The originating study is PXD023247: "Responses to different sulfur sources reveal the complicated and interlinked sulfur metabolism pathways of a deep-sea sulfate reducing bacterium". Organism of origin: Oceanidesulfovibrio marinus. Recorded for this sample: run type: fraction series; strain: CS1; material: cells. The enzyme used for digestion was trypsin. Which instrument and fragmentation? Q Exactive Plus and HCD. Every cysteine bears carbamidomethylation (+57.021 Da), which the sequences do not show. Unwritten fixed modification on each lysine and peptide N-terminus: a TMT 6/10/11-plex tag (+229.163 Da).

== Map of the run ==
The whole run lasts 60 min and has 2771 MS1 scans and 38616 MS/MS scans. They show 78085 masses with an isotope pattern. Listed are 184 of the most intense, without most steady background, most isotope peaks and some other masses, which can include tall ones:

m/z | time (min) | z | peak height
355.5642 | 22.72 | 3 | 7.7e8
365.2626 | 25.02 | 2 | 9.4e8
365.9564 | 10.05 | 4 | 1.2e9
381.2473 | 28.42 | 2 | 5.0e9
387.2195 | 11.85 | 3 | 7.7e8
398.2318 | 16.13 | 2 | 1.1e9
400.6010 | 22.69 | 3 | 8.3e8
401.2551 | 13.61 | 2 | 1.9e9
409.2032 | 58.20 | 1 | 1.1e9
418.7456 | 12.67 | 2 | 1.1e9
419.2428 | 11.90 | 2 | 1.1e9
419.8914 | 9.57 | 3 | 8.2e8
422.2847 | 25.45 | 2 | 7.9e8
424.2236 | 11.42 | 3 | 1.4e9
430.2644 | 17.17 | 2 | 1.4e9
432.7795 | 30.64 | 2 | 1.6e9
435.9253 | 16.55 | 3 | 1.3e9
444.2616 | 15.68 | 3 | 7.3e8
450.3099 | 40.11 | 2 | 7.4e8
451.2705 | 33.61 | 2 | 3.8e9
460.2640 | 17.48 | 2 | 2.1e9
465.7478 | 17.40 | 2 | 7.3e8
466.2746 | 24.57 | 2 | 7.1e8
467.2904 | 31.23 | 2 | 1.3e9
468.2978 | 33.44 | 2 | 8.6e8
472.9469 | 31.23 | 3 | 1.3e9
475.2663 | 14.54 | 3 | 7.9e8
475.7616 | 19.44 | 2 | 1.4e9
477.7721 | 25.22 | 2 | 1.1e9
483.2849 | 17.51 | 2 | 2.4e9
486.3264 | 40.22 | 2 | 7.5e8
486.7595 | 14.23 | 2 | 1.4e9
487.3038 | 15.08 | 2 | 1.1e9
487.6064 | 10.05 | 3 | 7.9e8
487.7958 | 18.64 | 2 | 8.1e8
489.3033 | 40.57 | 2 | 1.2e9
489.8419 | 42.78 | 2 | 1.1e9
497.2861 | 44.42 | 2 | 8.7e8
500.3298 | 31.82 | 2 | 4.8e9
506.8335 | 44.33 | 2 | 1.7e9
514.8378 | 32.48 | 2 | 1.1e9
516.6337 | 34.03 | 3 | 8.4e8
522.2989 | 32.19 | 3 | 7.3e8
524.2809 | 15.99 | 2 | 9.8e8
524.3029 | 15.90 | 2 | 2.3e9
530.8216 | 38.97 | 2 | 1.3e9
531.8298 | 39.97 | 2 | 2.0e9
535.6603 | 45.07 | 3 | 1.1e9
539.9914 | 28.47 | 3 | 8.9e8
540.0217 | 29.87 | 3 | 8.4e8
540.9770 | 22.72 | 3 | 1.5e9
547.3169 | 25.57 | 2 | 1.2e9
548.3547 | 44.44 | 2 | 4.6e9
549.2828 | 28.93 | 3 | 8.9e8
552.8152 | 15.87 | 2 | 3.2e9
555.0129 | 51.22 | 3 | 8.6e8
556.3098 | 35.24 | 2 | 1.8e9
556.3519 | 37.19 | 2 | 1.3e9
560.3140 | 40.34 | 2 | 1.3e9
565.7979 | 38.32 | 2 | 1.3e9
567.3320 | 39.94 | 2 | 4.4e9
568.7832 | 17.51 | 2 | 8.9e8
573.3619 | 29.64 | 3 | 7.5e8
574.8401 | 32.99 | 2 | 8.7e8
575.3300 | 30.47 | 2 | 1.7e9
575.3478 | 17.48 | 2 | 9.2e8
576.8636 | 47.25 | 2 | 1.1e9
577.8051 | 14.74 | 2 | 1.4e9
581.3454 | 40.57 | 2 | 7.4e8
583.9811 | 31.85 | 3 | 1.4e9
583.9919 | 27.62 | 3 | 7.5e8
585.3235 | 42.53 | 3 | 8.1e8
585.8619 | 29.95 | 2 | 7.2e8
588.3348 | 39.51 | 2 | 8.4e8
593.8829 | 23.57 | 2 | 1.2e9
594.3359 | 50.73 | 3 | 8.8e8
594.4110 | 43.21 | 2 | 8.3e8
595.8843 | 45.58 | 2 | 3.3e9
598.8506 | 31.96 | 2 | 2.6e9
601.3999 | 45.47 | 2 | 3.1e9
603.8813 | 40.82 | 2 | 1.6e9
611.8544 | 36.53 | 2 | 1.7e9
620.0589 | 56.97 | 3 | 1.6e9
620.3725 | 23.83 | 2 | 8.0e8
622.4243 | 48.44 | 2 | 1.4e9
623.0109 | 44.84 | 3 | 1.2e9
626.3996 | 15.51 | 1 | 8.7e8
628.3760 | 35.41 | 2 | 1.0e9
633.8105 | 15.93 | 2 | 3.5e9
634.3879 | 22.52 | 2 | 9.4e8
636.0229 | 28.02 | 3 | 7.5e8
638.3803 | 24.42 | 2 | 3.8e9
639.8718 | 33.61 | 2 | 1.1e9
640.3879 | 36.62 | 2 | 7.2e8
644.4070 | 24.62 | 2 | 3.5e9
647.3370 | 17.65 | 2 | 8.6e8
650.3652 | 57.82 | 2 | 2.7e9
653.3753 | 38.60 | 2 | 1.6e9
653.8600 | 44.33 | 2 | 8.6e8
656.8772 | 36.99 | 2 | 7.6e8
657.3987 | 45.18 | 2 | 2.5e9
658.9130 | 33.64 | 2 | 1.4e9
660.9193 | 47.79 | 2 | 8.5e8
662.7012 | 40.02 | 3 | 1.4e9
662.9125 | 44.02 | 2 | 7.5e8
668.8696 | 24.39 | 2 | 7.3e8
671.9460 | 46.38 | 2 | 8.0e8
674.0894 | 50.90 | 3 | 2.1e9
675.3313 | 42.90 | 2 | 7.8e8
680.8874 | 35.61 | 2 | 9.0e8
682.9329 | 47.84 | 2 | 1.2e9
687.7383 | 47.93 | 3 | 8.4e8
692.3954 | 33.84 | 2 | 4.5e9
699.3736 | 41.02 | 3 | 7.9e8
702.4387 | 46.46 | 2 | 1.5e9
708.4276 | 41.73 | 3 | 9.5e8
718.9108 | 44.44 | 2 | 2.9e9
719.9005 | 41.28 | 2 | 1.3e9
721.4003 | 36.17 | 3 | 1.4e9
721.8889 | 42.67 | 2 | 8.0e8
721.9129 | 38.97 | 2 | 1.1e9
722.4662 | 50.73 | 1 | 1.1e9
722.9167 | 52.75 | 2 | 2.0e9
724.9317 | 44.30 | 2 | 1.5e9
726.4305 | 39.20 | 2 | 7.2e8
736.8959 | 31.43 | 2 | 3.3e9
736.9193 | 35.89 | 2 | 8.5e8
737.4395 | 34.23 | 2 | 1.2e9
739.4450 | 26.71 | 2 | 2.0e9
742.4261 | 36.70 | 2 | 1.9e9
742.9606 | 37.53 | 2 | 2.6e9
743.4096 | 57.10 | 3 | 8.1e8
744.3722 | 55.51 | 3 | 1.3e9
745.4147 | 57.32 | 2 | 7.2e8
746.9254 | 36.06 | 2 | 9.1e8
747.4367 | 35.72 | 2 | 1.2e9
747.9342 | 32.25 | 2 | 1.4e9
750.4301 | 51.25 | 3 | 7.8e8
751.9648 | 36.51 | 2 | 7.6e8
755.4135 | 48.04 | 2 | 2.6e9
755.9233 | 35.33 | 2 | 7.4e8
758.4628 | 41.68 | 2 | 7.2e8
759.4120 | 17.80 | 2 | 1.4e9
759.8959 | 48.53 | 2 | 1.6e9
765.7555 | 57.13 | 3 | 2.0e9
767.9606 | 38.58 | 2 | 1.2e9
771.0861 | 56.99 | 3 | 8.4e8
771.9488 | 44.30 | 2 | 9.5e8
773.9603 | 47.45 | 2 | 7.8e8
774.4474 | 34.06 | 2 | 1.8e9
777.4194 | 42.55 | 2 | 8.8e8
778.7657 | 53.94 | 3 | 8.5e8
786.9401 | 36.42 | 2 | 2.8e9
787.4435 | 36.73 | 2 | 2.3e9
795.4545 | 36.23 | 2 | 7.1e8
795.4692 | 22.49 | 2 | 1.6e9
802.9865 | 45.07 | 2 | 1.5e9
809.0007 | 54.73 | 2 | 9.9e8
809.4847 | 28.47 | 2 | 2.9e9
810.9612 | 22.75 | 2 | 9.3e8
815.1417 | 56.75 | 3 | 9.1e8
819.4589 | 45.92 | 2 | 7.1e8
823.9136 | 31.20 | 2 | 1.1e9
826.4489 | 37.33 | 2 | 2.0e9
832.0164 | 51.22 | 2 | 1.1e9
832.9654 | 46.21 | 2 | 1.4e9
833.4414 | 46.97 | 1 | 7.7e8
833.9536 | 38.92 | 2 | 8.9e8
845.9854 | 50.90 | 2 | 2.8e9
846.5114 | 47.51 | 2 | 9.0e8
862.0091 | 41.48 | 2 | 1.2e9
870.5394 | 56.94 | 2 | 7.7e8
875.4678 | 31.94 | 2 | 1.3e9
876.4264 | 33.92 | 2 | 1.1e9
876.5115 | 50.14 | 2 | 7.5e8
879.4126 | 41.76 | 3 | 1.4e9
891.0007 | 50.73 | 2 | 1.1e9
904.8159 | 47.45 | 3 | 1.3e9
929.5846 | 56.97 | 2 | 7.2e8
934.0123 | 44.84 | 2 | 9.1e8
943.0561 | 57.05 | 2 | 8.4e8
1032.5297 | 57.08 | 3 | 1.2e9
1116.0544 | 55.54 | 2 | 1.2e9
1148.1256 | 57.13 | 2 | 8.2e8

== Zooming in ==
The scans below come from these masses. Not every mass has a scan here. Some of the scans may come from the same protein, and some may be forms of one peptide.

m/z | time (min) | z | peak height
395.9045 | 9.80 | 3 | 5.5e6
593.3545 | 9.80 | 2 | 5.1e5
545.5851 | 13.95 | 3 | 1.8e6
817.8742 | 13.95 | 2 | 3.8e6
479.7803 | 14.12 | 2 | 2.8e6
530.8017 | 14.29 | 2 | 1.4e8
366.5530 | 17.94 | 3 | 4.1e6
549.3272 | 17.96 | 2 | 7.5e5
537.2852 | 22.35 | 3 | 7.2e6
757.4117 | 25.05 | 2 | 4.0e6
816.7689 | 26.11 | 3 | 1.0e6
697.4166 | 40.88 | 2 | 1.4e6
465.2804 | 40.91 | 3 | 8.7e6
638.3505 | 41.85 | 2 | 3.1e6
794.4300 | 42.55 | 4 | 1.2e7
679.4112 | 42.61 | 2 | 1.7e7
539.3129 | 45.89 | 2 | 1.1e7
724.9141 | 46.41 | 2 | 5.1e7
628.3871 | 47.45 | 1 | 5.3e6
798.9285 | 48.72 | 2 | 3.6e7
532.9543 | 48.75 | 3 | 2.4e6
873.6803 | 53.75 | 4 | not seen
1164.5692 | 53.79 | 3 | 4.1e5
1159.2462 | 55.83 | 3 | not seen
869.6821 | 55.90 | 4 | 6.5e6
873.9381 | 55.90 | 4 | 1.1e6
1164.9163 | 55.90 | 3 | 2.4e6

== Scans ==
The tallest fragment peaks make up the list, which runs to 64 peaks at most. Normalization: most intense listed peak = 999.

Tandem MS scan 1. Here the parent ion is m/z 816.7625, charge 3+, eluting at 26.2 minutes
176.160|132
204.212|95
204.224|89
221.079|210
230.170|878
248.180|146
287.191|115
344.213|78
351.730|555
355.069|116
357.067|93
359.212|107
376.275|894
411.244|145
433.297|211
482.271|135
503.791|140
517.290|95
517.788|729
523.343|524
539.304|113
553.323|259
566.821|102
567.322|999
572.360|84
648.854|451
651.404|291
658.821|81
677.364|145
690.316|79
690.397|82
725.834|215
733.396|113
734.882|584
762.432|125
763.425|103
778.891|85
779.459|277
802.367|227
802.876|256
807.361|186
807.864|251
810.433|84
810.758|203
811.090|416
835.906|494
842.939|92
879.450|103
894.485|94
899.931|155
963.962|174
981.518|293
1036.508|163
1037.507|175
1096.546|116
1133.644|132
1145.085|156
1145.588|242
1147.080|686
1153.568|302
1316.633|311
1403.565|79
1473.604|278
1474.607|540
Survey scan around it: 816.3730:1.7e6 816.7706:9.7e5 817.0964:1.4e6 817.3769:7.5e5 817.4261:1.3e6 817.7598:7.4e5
Ions assigned: nothing assigned
Possible peptides: none found

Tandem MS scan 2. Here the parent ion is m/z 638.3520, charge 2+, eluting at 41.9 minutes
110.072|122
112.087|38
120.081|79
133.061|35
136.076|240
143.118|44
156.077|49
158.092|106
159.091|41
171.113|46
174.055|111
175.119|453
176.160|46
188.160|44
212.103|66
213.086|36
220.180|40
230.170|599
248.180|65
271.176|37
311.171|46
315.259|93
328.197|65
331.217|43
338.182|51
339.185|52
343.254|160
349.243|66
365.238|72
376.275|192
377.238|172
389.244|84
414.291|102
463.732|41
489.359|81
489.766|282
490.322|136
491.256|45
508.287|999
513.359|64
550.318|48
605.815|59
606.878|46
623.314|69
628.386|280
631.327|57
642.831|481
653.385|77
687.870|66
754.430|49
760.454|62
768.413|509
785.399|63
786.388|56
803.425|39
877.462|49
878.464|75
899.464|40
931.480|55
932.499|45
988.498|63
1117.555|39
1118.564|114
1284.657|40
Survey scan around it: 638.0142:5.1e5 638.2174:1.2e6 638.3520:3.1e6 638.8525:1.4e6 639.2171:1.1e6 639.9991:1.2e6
Ions assigned: R-NH3 immonium (112.087), F immonium (120.081), Y immonium (136.076), int(GL-CO) (143.118), y1-NH3 (158.092), int(GL) (171.113), y1 (175.119), cleaved tag (230.170), y2-NH3 (271.176), y3-NH3 (328.197), a1 (349.243), b1 (377.238), b2 (490.322), y4-NH3 (491.256), y4 (508.287), y5 (623.314), b3 (653.385), b4 (768.413), y7 (899.464), b5 (931.480), b6 (988.498)
Possible peptides: {"FIYN[Deamidated]YGLR": "99%"}

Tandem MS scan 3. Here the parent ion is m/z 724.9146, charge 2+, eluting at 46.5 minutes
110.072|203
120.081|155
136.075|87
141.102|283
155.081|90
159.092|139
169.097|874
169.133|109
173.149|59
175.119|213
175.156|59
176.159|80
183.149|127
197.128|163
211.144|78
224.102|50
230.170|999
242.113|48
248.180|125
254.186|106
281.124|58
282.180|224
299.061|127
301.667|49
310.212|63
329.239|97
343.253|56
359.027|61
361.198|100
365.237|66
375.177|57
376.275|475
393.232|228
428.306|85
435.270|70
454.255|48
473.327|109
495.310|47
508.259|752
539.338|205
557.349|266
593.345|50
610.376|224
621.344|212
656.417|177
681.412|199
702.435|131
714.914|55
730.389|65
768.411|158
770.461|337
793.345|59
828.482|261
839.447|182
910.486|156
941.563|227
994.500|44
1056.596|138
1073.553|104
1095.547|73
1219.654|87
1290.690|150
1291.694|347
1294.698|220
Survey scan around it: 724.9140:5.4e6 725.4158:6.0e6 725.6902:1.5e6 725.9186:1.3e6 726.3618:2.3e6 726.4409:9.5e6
Ions assigned: F immonium (120.081), Y immonium (136.075), cleaved tag (230.170), a1 (365.237), y1 (376.275), b1 (393.232), b2 (508.259), y2 (539.338), a3 (593.345), y3 (610.376), b3 (621.344), y4 (681.412), b4 (768.411), y5 (828.482), b5 (839.447), b6 (910.486), y6 (941.563), y7 (1056.596), b7 (1073.553)
Possible peptides: {"YDIFAAYK": "99%"}

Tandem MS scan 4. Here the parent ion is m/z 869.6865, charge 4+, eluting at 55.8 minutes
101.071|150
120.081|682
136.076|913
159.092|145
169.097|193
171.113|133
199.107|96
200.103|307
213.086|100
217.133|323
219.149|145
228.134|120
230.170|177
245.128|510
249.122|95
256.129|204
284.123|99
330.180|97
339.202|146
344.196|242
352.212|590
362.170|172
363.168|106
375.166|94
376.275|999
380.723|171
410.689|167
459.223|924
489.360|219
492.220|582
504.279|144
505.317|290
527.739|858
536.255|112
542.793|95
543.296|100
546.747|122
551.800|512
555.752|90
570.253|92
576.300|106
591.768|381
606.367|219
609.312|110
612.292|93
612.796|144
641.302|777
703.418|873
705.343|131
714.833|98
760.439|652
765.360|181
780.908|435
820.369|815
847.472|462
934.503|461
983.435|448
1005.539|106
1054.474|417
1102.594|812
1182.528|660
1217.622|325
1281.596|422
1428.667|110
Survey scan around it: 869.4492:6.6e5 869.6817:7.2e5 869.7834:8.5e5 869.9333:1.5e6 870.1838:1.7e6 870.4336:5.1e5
Ions assigned: Q immonium (101.071), F immonium (120.081), Y immonium (136.076), int(PA) (169.097), int(GI) (171.113), int(PT) (199.107), int(AQ) (200.103), int(DP) (213.086), int(PF-CO) (217.133), int(QV) (228.134), cleaved tag (230.170), int(PF) (245.128), int(FT) (249.122), int(PAS) (256.129), int(DPA) (284.123), int(PFV) (344.196), y4²⁺ (352.212), int(FVD) (362.170), int(YAQ) (363.168), y1 (376.275), y5²⁺ (380.723), int(PFVD) (459.223), y2 (505.317), y9-H2O²⁺ (542.793), y9-H2O²⁺ M+1 (543.296), y9²⁺ (551.800), b3 (576.300), y3 (606.367), y10²⁺ (609.312), y4 (703.418), b4 (705.343), y5 (760.439), y13²⁺ (780.908), b5 (820.369), y6 (847.472), y7 (934.503), b6 (983.435), y8 (1005.539), b7 (1054.474), y9 (1102.594), b8 (1182.528), y10 (1217.622), b9 (1281.596), b10 (1428.667)
Possible peptides: {"MSQEDYAQVFTSGIEPFVDPASSGPTEK": "90%"}

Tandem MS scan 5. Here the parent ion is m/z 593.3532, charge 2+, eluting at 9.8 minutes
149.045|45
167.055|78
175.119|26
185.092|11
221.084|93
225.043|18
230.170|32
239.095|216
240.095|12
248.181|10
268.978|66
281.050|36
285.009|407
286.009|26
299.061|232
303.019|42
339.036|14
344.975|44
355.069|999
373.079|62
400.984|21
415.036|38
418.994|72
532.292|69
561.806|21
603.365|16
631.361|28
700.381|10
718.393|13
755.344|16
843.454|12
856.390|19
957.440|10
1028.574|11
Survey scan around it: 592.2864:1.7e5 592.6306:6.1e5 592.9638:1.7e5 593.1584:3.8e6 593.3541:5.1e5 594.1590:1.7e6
Ions assigned: cleaved tag (230.170), y6 (843.454)
Possible peptides: {"ISHGEGK": "60%"}

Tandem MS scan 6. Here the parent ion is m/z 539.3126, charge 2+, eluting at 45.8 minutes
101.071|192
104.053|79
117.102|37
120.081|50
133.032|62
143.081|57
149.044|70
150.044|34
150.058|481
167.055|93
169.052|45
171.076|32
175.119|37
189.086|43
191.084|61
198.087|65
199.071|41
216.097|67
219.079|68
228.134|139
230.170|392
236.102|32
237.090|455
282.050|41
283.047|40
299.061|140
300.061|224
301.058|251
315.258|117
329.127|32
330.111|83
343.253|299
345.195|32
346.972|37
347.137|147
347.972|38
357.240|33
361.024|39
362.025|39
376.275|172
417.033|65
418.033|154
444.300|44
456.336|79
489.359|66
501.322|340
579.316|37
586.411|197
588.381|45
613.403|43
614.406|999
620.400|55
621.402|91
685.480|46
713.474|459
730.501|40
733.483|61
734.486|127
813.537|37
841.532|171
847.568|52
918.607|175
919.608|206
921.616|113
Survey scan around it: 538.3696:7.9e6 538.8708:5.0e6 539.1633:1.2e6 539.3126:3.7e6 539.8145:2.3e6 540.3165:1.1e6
Ions assigned: Q immonium (101.071), M immonium (104.053), y1 (150.058), int(QS-H2O) (198.087), int(QS) (216.097), y2-H2O (219.079), int(VQ) (228.134), cleaved tag (230.170), y2 (237.090), a1 (315.258), b1 (343.253), y3-H2O (347.137), b2 (444.300), b3 (501.322), a4 (586.411), b4 (614.406), a5 (685.480), b5 (713.474), a6 (813.537), b6 (841.532)
Possible peptides: {"LTGIVQSM": "99%"}

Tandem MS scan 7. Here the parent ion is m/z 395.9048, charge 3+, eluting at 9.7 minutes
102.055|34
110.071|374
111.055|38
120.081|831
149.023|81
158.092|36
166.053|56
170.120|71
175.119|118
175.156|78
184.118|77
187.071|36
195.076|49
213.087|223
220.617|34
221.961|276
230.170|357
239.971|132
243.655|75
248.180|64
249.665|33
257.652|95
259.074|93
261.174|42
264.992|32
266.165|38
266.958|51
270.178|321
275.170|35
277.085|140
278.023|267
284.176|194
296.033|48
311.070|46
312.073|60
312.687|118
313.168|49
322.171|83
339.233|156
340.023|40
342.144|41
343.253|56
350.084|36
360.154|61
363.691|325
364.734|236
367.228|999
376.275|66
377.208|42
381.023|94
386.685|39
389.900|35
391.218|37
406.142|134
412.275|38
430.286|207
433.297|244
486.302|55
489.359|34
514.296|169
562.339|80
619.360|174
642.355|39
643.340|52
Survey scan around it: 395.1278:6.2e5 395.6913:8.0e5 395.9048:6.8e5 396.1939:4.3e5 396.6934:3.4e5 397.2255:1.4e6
Ions assigned: E immonium (102.055), H immonium (110.071), cleaved tag (230.170), b3-H2O²⁺ (275.170), b3²⁺ (284.176), b4²⁺ (312.687), b1 (343.253), y1 (376.275), b5²⁺ (377.208), precursor-H2O³⁺ (389.900), b2-H2O (412.275), b2 (430.286), y2 (433.297), y3 (562.339), y4 (619.360)
Possible peptides: {"ISHGEGK": "99%"}

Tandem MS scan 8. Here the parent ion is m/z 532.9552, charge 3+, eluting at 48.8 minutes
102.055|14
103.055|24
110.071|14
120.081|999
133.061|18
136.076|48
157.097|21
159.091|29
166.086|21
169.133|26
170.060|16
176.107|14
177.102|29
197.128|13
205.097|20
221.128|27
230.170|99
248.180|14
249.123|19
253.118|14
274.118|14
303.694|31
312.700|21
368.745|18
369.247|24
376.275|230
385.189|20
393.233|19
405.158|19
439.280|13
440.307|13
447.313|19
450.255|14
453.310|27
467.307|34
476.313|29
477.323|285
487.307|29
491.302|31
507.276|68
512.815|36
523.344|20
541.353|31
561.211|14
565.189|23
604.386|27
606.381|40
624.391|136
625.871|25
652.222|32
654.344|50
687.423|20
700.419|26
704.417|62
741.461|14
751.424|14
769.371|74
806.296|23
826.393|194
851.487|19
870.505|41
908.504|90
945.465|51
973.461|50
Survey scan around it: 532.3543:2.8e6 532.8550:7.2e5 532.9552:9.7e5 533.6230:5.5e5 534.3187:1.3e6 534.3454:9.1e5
Ions assigned: F immonium (120.081), Y immonium (136.076), int(GF-CO) (177.102), int(GF) (205.097), int(FT-CO) (221.128), cleaved tag (230.170), int(FT) (249.123), y3-H2O²⁺ (303.694), y3²⁺ (312.700), y1 (376.275), b1 (393.233), b2 (450.255), y2 (477.323), b3 (507.276), y3-H2O (606.381), y3 (624.391), b4 (654.344), b5 (769.371), b6 (826.393), a7 (945.465), b7 (973.461)
Possible peptides: {"YGGFDGFFTK": "99%"}

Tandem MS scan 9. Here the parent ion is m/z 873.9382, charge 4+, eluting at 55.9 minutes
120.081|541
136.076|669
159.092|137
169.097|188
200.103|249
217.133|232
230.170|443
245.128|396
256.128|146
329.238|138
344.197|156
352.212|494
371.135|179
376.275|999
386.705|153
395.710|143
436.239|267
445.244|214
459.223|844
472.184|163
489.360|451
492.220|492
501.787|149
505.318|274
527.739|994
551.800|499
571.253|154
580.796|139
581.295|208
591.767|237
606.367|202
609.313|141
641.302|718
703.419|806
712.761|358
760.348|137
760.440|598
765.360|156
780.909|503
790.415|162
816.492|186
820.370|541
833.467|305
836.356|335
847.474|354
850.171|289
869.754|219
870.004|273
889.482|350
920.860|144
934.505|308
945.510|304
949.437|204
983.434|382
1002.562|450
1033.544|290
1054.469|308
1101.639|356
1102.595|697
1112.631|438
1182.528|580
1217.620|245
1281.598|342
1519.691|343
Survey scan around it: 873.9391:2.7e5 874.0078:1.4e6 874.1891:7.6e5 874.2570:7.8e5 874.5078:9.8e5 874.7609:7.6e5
Ions assigned: F immonium (120.081), Y immonium (136.076), int(PA) (169.097), int(AQ) (200.103), cleaved tag (230.170), int(PAS) (256.128), y4²⁺ (352.212), y1 (376.275), int(FVDP) (459.223), y2 (505.318), y9²⁺ (551.800), y3 (606.367), y10²⁺ (609.313), y4 (703.419), y5 (760.440), b5 (820.370), y6 (847.474), y7 (934.505), b6 (983.434), b7 (1054.469), y9 (1102.595), b8 (1182.528), y10 (1217.620), b9 (1281.598)
Possible peptides: {"MSQEDYAQVFTSGIEP[Oxidation]FVDPASSGPTEK at M+1": "90%"}

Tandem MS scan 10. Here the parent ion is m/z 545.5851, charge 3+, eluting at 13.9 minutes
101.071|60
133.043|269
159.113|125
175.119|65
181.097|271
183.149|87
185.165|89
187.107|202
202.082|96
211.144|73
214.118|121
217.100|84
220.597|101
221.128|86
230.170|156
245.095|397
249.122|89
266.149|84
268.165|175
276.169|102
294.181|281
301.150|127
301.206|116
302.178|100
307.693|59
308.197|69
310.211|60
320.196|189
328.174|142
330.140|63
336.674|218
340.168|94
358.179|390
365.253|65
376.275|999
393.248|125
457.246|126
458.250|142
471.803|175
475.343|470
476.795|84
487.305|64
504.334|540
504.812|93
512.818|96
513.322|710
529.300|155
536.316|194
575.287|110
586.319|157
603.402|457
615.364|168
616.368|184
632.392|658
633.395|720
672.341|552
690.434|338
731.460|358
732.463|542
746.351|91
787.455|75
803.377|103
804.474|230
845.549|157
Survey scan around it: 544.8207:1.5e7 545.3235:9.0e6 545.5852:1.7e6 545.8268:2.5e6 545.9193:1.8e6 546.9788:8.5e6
Ions assigned: Q immonium (101.071), C(cam) immonium (133.043), y1 (175.119), cleaved tag (230.170), b1 (301.206), y7²⁺ (336.674), b3 (529.300), y6 (575.287), b4 (586.319), y7 (672.341), b5 (746.351), b6 (803.377)
Possible peptides: {"APMGCGCPGSQAGR": "90%"}

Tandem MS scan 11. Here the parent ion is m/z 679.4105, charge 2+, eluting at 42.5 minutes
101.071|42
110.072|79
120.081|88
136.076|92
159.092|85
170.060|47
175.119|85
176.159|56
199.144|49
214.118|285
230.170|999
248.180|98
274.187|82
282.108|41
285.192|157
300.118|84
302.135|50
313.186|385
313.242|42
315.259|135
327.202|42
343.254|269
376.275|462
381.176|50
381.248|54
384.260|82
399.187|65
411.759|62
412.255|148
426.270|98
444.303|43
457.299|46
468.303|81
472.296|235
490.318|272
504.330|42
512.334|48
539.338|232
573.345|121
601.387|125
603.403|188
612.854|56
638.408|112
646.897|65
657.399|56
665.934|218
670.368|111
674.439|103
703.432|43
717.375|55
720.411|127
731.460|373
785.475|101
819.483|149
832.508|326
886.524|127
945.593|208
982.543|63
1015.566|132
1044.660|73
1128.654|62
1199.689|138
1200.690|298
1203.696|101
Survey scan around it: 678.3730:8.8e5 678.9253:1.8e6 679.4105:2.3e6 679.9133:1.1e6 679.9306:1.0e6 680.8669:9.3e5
Ions assigned: F immonium (120.081), Y immonium (136.076), cleaved tag (230.170), a1 (315.259), b1 (343.254), y1 (376.275), a2 (444.303), b2 (472.296), y2 (539.338), b3 (573.345), y3 (638.408), b4 (720.411), y4 (785.475), b5 (819.483), y5 (886.524), b6 (982.543), y6 (1015.566)
Possible peptides: {"LETFVYK": "99%"}

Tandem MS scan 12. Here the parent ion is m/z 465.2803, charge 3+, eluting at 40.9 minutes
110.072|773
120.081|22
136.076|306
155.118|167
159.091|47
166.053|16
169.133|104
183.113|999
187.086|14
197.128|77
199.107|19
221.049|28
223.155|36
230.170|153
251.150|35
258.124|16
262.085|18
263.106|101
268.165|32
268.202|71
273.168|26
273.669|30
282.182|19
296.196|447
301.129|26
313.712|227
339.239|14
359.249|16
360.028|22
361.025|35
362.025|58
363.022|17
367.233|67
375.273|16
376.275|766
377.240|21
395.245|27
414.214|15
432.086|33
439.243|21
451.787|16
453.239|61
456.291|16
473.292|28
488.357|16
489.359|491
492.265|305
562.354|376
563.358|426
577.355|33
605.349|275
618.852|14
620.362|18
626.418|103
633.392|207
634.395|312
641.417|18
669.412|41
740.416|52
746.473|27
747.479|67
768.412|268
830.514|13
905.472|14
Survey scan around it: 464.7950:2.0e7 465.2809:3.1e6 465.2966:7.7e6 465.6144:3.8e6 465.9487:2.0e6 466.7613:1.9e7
Ions assigned: H immonium (110.072), F immonium (120.081), Y immonium (136.076), int(HL-CO) (223.155), cleaved tag (230.170), int(HL) (251.150), int(YH) (301.129), y3²⁺ (313.712), y1-NH3 (359.249), y1 (376.275), b1 (377.240), y4²⁺ (395.245), int(IYH) (414.214), y5²⁺ (451.787), b5²⁺ (453.239), y2 (489.359), b2 (492.265), a3 (577.355), b3 (605.349), y3 (626.418), a4 (740.416), b4 (768.412), b5 (905.472)
Possible peptides: {"FDIYHLK": "99%"}

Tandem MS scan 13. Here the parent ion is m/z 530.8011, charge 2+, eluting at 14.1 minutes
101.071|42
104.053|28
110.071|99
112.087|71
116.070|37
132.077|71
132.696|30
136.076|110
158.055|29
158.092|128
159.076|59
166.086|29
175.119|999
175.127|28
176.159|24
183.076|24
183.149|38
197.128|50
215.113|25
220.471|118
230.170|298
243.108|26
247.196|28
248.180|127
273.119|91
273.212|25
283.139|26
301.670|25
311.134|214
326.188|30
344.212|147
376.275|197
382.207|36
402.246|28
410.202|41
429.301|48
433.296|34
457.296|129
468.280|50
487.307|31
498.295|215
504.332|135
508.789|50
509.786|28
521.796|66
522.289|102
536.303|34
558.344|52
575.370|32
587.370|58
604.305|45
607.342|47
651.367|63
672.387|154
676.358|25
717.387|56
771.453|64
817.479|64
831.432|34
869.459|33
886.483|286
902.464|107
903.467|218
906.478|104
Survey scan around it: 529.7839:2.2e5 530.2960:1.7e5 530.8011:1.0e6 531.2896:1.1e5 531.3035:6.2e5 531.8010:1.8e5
Ions assigned: R-NH3 immonium (112.087), y1-NH3 (158.092), y1 (175.119), cleaved tag (230.170), y2-NH3 (273.119), b1 (344.212), a2 (429.301), b2 (457.296), precursor-H2O²⁺ (521.796), precursor-NH3²⁺ (522.289), b3 (558.344), y5 (604.305), b4 (672.387), y6 (717.387), b5 (771.453), b6-NH3 (869.459), b6 (886.483)
Possible peptides: {"NITNVDR": "99%"}

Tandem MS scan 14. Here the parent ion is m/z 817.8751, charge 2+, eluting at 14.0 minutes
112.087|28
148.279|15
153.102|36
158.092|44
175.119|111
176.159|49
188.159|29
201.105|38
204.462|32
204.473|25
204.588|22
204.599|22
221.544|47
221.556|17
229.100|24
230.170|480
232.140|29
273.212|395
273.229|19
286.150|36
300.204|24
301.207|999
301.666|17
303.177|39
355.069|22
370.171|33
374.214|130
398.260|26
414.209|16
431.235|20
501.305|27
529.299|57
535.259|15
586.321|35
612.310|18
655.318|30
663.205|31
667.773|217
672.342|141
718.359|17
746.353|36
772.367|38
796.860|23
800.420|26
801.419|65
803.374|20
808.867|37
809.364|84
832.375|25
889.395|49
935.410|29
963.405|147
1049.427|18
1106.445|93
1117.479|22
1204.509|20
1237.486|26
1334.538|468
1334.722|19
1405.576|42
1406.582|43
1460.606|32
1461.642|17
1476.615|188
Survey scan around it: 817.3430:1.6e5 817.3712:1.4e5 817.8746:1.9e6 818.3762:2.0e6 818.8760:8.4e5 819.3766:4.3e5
The same neutral mass as scan 10, at another charge and at about the same time. Recurring here: that scan's b1, b3, b4, b5, b6, y1 and y7.
Ions assigned: R-NH3 immonium (112.087), y1-NH3 (158.092), y1 (175.119), int(PM-CO) (201.105), int(PM) (229.100), cleaved tag (230.170), y2 (232.140), a1 (273.212), y3-NH3 (286.150), b1 (301.207), y3 (303.177), int(PGSQ) (370.171), b2 (398.260), y4-NH3 (414.209), y4 (431.235), a3 (501.305), b3 (529.299), b4 (586.321), y7-NH3 (655.318), int(PMGCGC) (663.205), y13²⁺ (667.773), y7 (672.342), a5 (718.359), b5 (746.353), b6 (803.374), precursor-H2O²⁺ (808.867), precursor-NH3²⁺ (809.364), y8 (832.375), y9 (889.395), a7 (935.410), b7 (963.405), y10 (1049.427), y11 (1106.445), b9 (1117.479), b10 (1204.509), y12 (1237.486), y13 (1334.538)
Possible peptides: {"APMGCGCPGSQAGR": "99%"}

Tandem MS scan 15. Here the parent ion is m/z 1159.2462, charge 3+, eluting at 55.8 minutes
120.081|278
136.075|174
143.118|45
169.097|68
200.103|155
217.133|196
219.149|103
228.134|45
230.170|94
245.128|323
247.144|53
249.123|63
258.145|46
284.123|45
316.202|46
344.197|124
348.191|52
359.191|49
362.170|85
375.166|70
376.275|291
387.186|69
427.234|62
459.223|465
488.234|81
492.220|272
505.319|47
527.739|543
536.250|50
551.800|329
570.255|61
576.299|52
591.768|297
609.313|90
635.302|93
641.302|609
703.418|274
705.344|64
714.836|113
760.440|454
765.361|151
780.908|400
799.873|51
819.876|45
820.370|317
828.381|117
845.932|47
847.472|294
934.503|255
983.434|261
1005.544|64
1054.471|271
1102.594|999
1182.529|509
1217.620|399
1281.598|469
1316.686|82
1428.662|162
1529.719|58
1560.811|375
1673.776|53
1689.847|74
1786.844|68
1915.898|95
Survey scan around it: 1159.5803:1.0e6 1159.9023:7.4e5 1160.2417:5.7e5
The same neutral mass as scan 4, at another charge and at about the same time. The peaks in common include that scan's y6, y7, y8, y9, y9²⁺, y10, y10²⁺ and y13²⁺.
Ions assigned: F immonium (120.081), Y immonium (136.075), int(PA) (169.097), int(AQ) (200.103), int(PF-CO) (217.133), int(VF-CO) (219.149), int(QV) (228.134), cleaved tag (230.170), int(PF) (245.128), int(VF) (247.144), int(FT) (249.123), int(SGI) (258.145), int(DPA) (284.123), int(PFV) (344.197), int(VFT) (348.191), int(TSGI) (359.191), int(FVD) (362.170), y1 (376.275), int(SGIE) (387.186), int(PFVD) (459.223), y2 (505.319), y9²⁺ (551.800), b3 (576.299), y10²⁺ (609.313), y4 (703.418), b4 (705.344), y5 (760.440), y13²⁺ (780.908), b5 (820.370), y6 (847.472), y7 (934.503), b6 (983.434), y8 (1005.544), b7 (1054.471), y9 (1102.594), b8 (1182.529), y10 (1217.620), b9 (1281.598), y11 (1316.686), b10 (1428.662), b11 (1529.719), y13 (1560.811), b13 (1673.776), y14 (1689.847), b14 (1786.844), b15 (1915.898)
Possible peptides: {"MSQEDYAQVFTSGIEPFVDPASSGPTEK": "90%"}

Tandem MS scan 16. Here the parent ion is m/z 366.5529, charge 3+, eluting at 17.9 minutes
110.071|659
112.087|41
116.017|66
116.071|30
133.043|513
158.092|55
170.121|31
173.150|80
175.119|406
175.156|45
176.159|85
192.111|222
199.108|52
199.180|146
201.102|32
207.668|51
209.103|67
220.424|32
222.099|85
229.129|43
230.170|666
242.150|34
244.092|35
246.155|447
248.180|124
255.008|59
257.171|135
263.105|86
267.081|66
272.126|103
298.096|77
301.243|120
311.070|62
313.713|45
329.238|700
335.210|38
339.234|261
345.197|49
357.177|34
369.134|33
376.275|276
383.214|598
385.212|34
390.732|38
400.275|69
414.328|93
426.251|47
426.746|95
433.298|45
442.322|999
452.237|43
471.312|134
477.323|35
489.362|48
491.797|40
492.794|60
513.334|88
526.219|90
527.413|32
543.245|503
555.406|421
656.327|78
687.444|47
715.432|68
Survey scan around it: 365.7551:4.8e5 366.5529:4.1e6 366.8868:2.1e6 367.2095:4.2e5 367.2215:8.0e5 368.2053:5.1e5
Ions assigned: H immonium (110.071), R-NH3 immonium (112.087), C(cam) immonium (133.043), y1-NH3 (158.092), y1 (175.119), y3²⁺ (192.111), int(HA) (209.103), y2-NH3 (229.129), cleaved tag (230.170), y2 (246.155), y4²⁺ (272.126), int(CH) (298.096), a1 (301.243), b1 (329.238), int(CHA) (369.134), y3 (383.214), y6²⁺ (385.212), a2 (414.328), b2 (442.322), y4-NH3 (526.219), a3 (527.413), y4 (543.245), b3 (555.406), y5 (656.327), a4 (687.444), b4 (715.432)
Possible peptides: {"VILCHAR": "99%"}

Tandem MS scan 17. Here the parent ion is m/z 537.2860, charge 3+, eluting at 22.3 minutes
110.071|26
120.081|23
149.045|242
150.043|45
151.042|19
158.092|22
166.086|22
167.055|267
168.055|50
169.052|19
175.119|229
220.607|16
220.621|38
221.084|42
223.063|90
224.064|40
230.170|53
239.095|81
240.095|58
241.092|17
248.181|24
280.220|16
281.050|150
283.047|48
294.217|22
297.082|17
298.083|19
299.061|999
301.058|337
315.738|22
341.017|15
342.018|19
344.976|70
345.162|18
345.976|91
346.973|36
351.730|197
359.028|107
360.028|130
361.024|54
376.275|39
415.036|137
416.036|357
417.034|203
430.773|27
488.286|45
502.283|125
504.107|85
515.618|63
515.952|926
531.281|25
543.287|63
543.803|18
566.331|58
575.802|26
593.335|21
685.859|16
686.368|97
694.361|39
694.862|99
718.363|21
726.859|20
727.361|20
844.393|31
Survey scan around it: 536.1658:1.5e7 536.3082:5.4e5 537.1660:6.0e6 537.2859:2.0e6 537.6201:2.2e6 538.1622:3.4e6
Ions assigned: y1-NH3 (158.092), y1 (175.119), cleaved tag (230.170), b1²⁺ (294.217), b2²⁺ (351.730), b4²⁺ (502.283), precursor-CH4SO³⁺ (515.952), precursor-H2O³⁺ (531.281), y5-CH4SO (543.287), b5²⁺ (575.802), b8²⁺ (718.363), y7-CH4SO (844.393)
Possible peptides: {"KDWDM[Oxidation]VADR": "90%"}

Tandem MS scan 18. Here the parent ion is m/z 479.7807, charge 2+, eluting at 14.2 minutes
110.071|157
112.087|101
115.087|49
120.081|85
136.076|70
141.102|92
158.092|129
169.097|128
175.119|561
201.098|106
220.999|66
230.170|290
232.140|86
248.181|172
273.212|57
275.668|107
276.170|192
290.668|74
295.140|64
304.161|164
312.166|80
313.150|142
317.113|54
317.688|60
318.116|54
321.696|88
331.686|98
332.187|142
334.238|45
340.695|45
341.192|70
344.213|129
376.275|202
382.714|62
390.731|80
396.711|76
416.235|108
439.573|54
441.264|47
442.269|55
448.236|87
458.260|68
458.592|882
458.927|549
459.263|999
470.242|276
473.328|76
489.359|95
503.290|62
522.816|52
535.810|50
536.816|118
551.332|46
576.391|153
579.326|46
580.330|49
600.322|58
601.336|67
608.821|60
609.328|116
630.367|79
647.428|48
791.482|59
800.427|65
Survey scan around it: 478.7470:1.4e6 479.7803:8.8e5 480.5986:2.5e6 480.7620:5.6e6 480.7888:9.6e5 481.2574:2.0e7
Ions assigned: R-NH3 immonium (112.087), y1-NH3 (158.092), y1 (175.119), cleaved tag (230.170), y2 (232.140), y3-NH3 (312.166), y4 (442.269), b4 (630.367)
Possible peptides: {"GTELPGR": "60%", "AESLPGR": "5%"}
Another sequence also explains some of the peaks.

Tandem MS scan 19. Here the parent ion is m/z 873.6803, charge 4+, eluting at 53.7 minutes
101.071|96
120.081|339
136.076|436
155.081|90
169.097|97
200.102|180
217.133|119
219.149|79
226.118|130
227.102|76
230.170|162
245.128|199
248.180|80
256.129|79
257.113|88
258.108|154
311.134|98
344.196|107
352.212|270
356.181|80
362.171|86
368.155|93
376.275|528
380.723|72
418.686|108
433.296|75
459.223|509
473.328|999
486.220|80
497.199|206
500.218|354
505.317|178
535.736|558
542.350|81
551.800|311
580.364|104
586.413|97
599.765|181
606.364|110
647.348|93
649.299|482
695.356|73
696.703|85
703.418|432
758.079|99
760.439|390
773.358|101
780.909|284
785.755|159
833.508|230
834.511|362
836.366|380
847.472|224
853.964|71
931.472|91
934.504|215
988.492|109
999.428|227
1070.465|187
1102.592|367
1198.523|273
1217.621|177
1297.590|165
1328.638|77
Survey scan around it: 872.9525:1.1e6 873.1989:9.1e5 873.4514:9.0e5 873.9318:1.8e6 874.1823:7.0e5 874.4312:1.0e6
Compared with scan 4, this peptide measures about 15.98 Da heavier. The peaks in common include that scan's y5, y5²⁺, y6, y7, y9, y9²⁺, y10 and y13²⁺. Shifted by that mass: that scan's b6 to 999.428, b7 to 1070.465, b8 to 1198.523, b9 to 1297.590.
Ions assigned: Q immonium (101.071), F immonium (120.081), Y immonium (136.076), int(GP) (155.081), int(PA) (169.097), int(AQ) (200.102), int(PF-CO) (217.133), int(EP) (227.102), cleaved tag (230.170), int(PF) (245.128), int(PAS) (256.129), int(QE) (258.108), int(PFV) (344.196), y4²⁺ (352.212), int(FVD) (362.171), y1 (376.275), y5²⁺ (380.723), int(PFVD) (459.223), y2 (505.317), y9²⁺ (551.800), y3 (606.364), y4 (703.418), y5 (760.439), y13²⁺ (780.909), b5 (836.366), y6 (847.472), y7 (934.504), b6 (999.428), b7 (1070.465), y9 (1102.592), b8 (1198.523), y10 (1217.621), b9 (1297.590)
Possible peptides: {"M[Oxidation]SQEDYAQVFTSGIEPFVDPASSGPTEK": "99%"}

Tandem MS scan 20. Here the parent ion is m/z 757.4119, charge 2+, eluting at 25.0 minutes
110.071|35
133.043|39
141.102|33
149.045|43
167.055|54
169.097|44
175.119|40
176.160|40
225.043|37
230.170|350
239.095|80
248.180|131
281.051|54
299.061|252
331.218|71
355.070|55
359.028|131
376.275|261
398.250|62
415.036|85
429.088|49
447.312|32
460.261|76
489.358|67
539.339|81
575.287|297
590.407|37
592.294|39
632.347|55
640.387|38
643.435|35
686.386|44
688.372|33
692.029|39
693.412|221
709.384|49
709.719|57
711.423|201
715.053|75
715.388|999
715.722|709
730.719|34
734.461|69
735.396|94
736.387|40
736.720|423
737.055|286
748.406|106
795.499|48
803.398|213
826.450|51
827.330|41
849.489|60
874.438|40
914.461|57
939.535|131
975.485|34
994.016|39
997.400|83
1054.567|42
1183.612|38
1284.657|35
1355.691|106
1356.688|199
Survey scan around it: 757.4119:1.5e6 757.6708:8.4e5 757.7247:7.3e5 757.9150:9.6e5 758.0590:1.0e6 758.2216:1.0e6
Ions assigned: cleaved tag (230.170), b1 (331.218), y1 (376.275), b2 (460.261), y2 (539.339), b3 (575.287), y3 (640.387), b4 (688.372), y4-H2O (693.412), y4 (711.423), precursor-H2O²⁺ (748.406), b5 (803.398), y5 (826.450), b6 (874.438), y6 (939.535), b7 (975.485), y7 (1054.567), y8 (1183.612)
Possible peptides: {"TEDIDATYK": "99%"}

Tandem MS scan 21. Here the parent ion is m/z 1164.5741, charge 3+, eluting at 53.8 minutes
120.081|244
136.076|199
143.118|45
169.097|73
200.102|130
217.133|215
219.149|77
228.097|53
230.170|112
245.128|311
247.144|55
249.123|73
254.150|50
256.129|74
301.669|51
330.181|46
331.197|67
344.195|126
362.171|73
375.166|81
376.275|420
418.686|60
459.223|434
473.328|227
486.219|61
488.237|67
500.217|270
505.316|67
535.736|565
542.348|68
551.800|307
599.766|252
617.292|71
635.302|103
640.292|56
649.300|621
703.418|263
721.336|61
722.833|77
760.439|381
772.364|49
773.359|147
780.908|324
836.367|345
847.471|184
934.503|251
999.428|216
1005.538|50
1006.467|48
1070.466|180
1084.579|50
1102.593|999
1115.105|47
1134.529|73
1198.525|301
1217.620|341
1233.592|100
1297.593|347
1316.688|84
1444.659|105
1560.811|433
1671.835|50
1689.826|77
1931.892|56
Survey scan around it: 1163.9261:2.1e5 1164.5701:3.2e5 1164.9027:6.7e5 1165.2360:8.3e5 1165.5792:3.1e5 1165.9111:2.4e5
Same neutral mass as scan 19, in a different charge state and at about the same time. Recurring here: that scan's y4, y5, y6, y7, y9, y9²⁺, y10 and y13²⁺.
Ions assigned: F immonium (120.081), Y immonium (136.076), int(PA) (169.097), int(AQ) (200.102), int(PF-CO) (217.133), int(VF-CO) (219.149), cleaved tag (230.170), int(PF) (245.128), int(VF) (247.144), int(FT) (249.123), int(PAS) (256.129), int(PFV) (344.195), int(FVD) (362.171), y1 (376.275), int(PFVD) (459.223), y2 (505.316), y9²⁺ (551.800), y4 (703.418), b4 (721.336), y5 (760.439), b5-CH4SO (772.364), y13²⁺ (780.908), b5 (836.367), y6 (847.471), y7 (934.503), b6 (999.428), y8 (1005.538), b7-CH4SO (1006.467), b7 (1070.466), y9-H2O (1084.579), y9 (1102.593), b8-CH4SO (1134.529), b8 (1198.525), y10 (1217.620), b9-CH4SO (1233.592), b9 (1297.593), y11 (1316.688), b10 (1444.659), y13 (1560.811), y14-H2O (1671.835), b15 (1931.892)
Possible peptides: {"M[Oxidation]SQEDYAQVFTSGIEPFVDPASSGPTEK": "99%"}

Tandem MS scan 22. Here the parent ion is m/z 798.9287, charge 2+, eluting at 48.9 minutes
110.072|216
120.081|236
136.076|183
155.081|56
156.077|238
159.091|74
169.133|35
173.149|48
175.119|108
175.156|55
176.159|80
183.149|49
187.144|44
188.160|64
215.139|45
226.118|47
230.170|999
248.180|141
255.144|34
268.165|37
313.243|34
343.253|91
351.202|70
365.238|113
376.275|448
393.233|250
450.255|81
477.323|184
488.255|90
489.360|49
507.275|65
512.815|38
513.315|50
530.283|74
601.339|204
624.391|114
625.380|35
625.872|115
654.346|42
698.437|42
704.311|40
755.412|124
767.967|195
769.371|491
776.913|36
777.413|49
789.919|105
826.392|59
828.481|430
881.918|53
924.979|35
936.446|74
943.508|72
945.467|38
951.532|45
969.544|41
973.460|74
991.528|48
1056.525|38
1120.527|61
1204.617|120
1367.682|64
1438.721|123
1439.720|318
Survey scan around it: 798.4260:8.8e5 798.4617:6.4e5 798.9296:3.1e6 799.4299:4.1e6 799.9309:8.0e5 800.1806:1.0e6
Same neutral mass as scan 8, in a different charge state and at about the same time. Shared peaks include that scan's b3, b4, b5, b6, b7, y1, y2 and y3.
Ions assigned: F immonium (120.081), Y immonium (136.076), cleaved tag (230.170), a1 (365.238), y1 (376.275), b1 (393.233), b2 (450.255), y2 (477.323), b3 (507.275), y3 (624.391), b4 (654.346), b5 (769.371), precursor-H2O²⁺ (789.919), b6 (826.392), y5 (828.481), y6 (943.508), a7 (945.467), b7 (973.460), b8 (1120.527), y9 (1204.617)
Possible peptides: {"YGGFDGFFTK": "99%"}
Probable co-eluting peptide: EEIPGLTIFDLTKPEDHGPDFHAR (4+), giving y1 (175.119), b2 (488.255), y4 (530.283), b3 (601.339), b5 (755.412), y8 (936.446), b7 (969.544)

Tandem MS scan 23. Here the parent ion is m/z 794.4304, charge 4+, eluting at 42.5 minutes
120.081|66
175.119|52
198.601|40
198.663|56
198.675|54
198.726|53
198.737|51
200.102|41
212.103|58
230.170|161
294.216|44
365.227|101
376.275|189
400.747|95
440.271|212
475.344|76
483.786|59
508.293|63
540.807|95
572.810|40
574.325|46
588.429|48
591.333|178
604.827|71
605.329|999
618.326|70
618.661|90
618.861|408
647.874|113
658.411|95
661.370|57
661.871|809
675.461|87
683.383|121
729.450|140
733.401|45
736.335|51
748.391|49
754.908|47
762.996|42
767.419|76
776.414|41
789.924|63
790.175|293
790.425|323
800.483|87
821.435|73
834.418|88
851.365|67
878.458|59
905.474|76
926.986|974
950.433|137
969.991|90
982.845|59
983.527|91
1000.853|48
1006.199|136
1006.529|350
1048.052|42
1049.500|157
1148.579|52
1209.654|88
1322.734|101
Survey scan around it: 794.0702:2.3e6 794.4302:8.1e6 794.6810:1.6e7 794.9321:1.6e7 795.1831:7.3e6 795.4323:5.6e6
Ions assigned: F immonium (120.081), int(PN) (212.103), cleaved tag (230.170), b1²⁺ (294.216), y1 (376.275), b3²⁺ (440.271), y2 (475.344), b4²⁺ (483.786), b5²⁺ (540.807), y3 (588.429), b6²⁺ (605.329), y13³⁺ (618.326), y13³⁺ M+1 (618.661), y8²⁺ (618.861), b7²⁺ (661.871), y4 (675.461), y9²⁺ (683.383), b9²⁺ (767.419), precursor-H2O⁴⁺ (789.924), precursor-NH3⁴⁺ (790.175), precursor-NH3⁴⁺ M+1 (790.425), y11²⁺ (821.435), y12²⁺ (878.458), b11²⁺ (905.474), y13²⁺ (926.986), b12²⁺ (969.991), y14²⁺ (983.527), y15²⁺ (1048.052), y17²⁺ (1148.579), b6 (1209.654), b7 (1322.734)
Possible peptides: {"KYESNEIPNFEEFREESLVK": "99%"}

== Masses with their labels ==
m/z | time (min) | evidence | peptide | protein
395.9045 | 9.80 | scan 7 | ISHGEGK | HAMP domain-containing protein (A0ABX6NFC7)
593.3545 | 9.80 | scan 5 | ISHGEGK (uncertain) | HAMP domain-containing protein (A0ABX6NFC7), if the peptide is right
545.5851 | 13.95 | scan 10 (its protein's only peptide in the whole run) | APMGCGCPGSQAGR | 4Fe-4S ferredoxin (A0ABX6NM54) (rests on one peptide)
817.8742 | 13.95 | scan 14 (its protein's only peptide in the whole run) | APMGCGCPGSQAGR | 4Fe-4S ferredoxin (A0ABX6NM54) (rests on one peptide)
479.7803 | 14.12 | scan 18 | GTELPGR (uncertain) | -
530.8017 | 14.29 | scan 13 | NITNVDR | HAMP domain-containing protein (A0ABX6NFC7)
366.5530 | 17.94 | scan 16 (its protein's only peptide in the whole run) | VILCHAR | cas3 (rests on one peptide)
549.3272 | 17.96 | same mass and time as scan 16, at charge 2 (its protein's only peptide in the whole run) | VILCHAR | cas3 (rests on one peptide)
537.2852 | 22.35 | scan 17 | KDWDM[Oxidation]VADR | HAMP domain-containing protein (A0ABX6NFC7)
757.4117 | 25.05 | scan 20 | TEDIDATYK | VOC domain-containing protein (A0ABX6NIS8)
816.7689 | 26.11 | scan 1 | unknown | -
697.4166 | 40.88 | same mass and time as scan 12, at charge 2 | FDIYHLK | Histidine kinase-, DNA gyrase B-, and HSP90-like ATPase (A0ABX6NH80)
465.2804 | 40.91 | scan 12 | FDIYHLK | Histidine kinase-, DNA gyrase B-, and HSP90-like ATPase (A0ABX6NH80)
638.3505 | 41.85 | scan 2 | FIYN[Deamidated]YGLR | VOC domain-containing protein (A0ABX6NIS8)
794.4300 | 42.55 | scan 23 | KYESNEIPNFEEFREESLVK | Histidine kinase-, DNA gyrase B-, and HSP90-like ATPase (A0ABX6NH80)
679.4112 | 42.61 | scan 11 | LETFVYK | VOC domain-containing protein (A0ABX6NIS8)
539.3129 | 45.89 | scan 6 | LTGIVQSM | HAMP domain-containing protein (A0ABX6NFC7)
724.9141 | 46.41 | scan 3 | YDIFAAYK | Histidine kinase-, DNA gyrase B-, and HSP90-like ATPase (A0ABX6NH80)
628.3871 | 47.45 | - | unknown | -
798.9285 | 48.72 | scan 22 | YGGFDGFFTK | VOC domain-containing protein (A0ABX6NIS8)
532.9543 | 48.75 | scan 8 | YGGFDGFFTK | VOC domain-containing protein (A0ABX6NIS8)
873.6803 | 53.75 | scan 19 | M[Oxidation]SQEDYAQVFTSGIEPFVDPASSGPTEK | VOC domain-containing protein (A0ABX6NIS8)
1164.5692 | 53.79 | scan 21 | M[Oxidation]SQEDYAQVFTSGIEPFVDPASSGPTEK | VOC domain-containing protein (A0ABX6NIS8)
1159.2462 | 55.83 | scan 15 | MSQEDYAQVFTSGIEPFVDPASSGPTEK | VOC domain-containing protein (A0ABX6NIS8)
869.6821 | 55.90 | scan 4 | MSQEDYAQVFTSGIEPFVDPASSGPTEK | VOC domain-containing protein (A0ABX6NIS8)
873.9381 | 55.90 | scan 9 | MSQEDYAQVFTSGIEP[Oxidation]FVDPASSGPTEK at M+1 | VOC domain-containing protein (A0ABX6NIS8)
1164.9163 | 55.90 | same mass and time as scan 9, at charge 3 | MSQEDYAQVFTSGIEP[Oxidation]FVDPASSGPTEK at M+1 | VOC domain-containing protein (A0ABX6NIS8)

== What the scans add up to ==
- Scans 2, 4, 8, 9, 11, 15, 19, 20, 21 and 22: 5 peptides of VOC domain-containing protein (E8L03_17185, A0ABX6NIS8). These scans cover residues 111-117, 244-279, 287-295 and 337-346 of its 359 residues.
- Scans 3, 12 and 23: 3 peptides of Histidine kinase-, DNA gyrase B-, and HSP90-like ATPase (E8L03_11390, A0ABX6NH80). These scans cover residues 231-237, 401-420 and 521-528 of its 656 residues.
- Scans 6, 7, 13 and 17: 4 peptides of HAMP domain-containing protein (E8L03_05900, A0ABX6NFC7). These scans cover residues 159-167, 183-189, 202-209 and 520-526 of its 624 residues. Scan 5 may belong here too.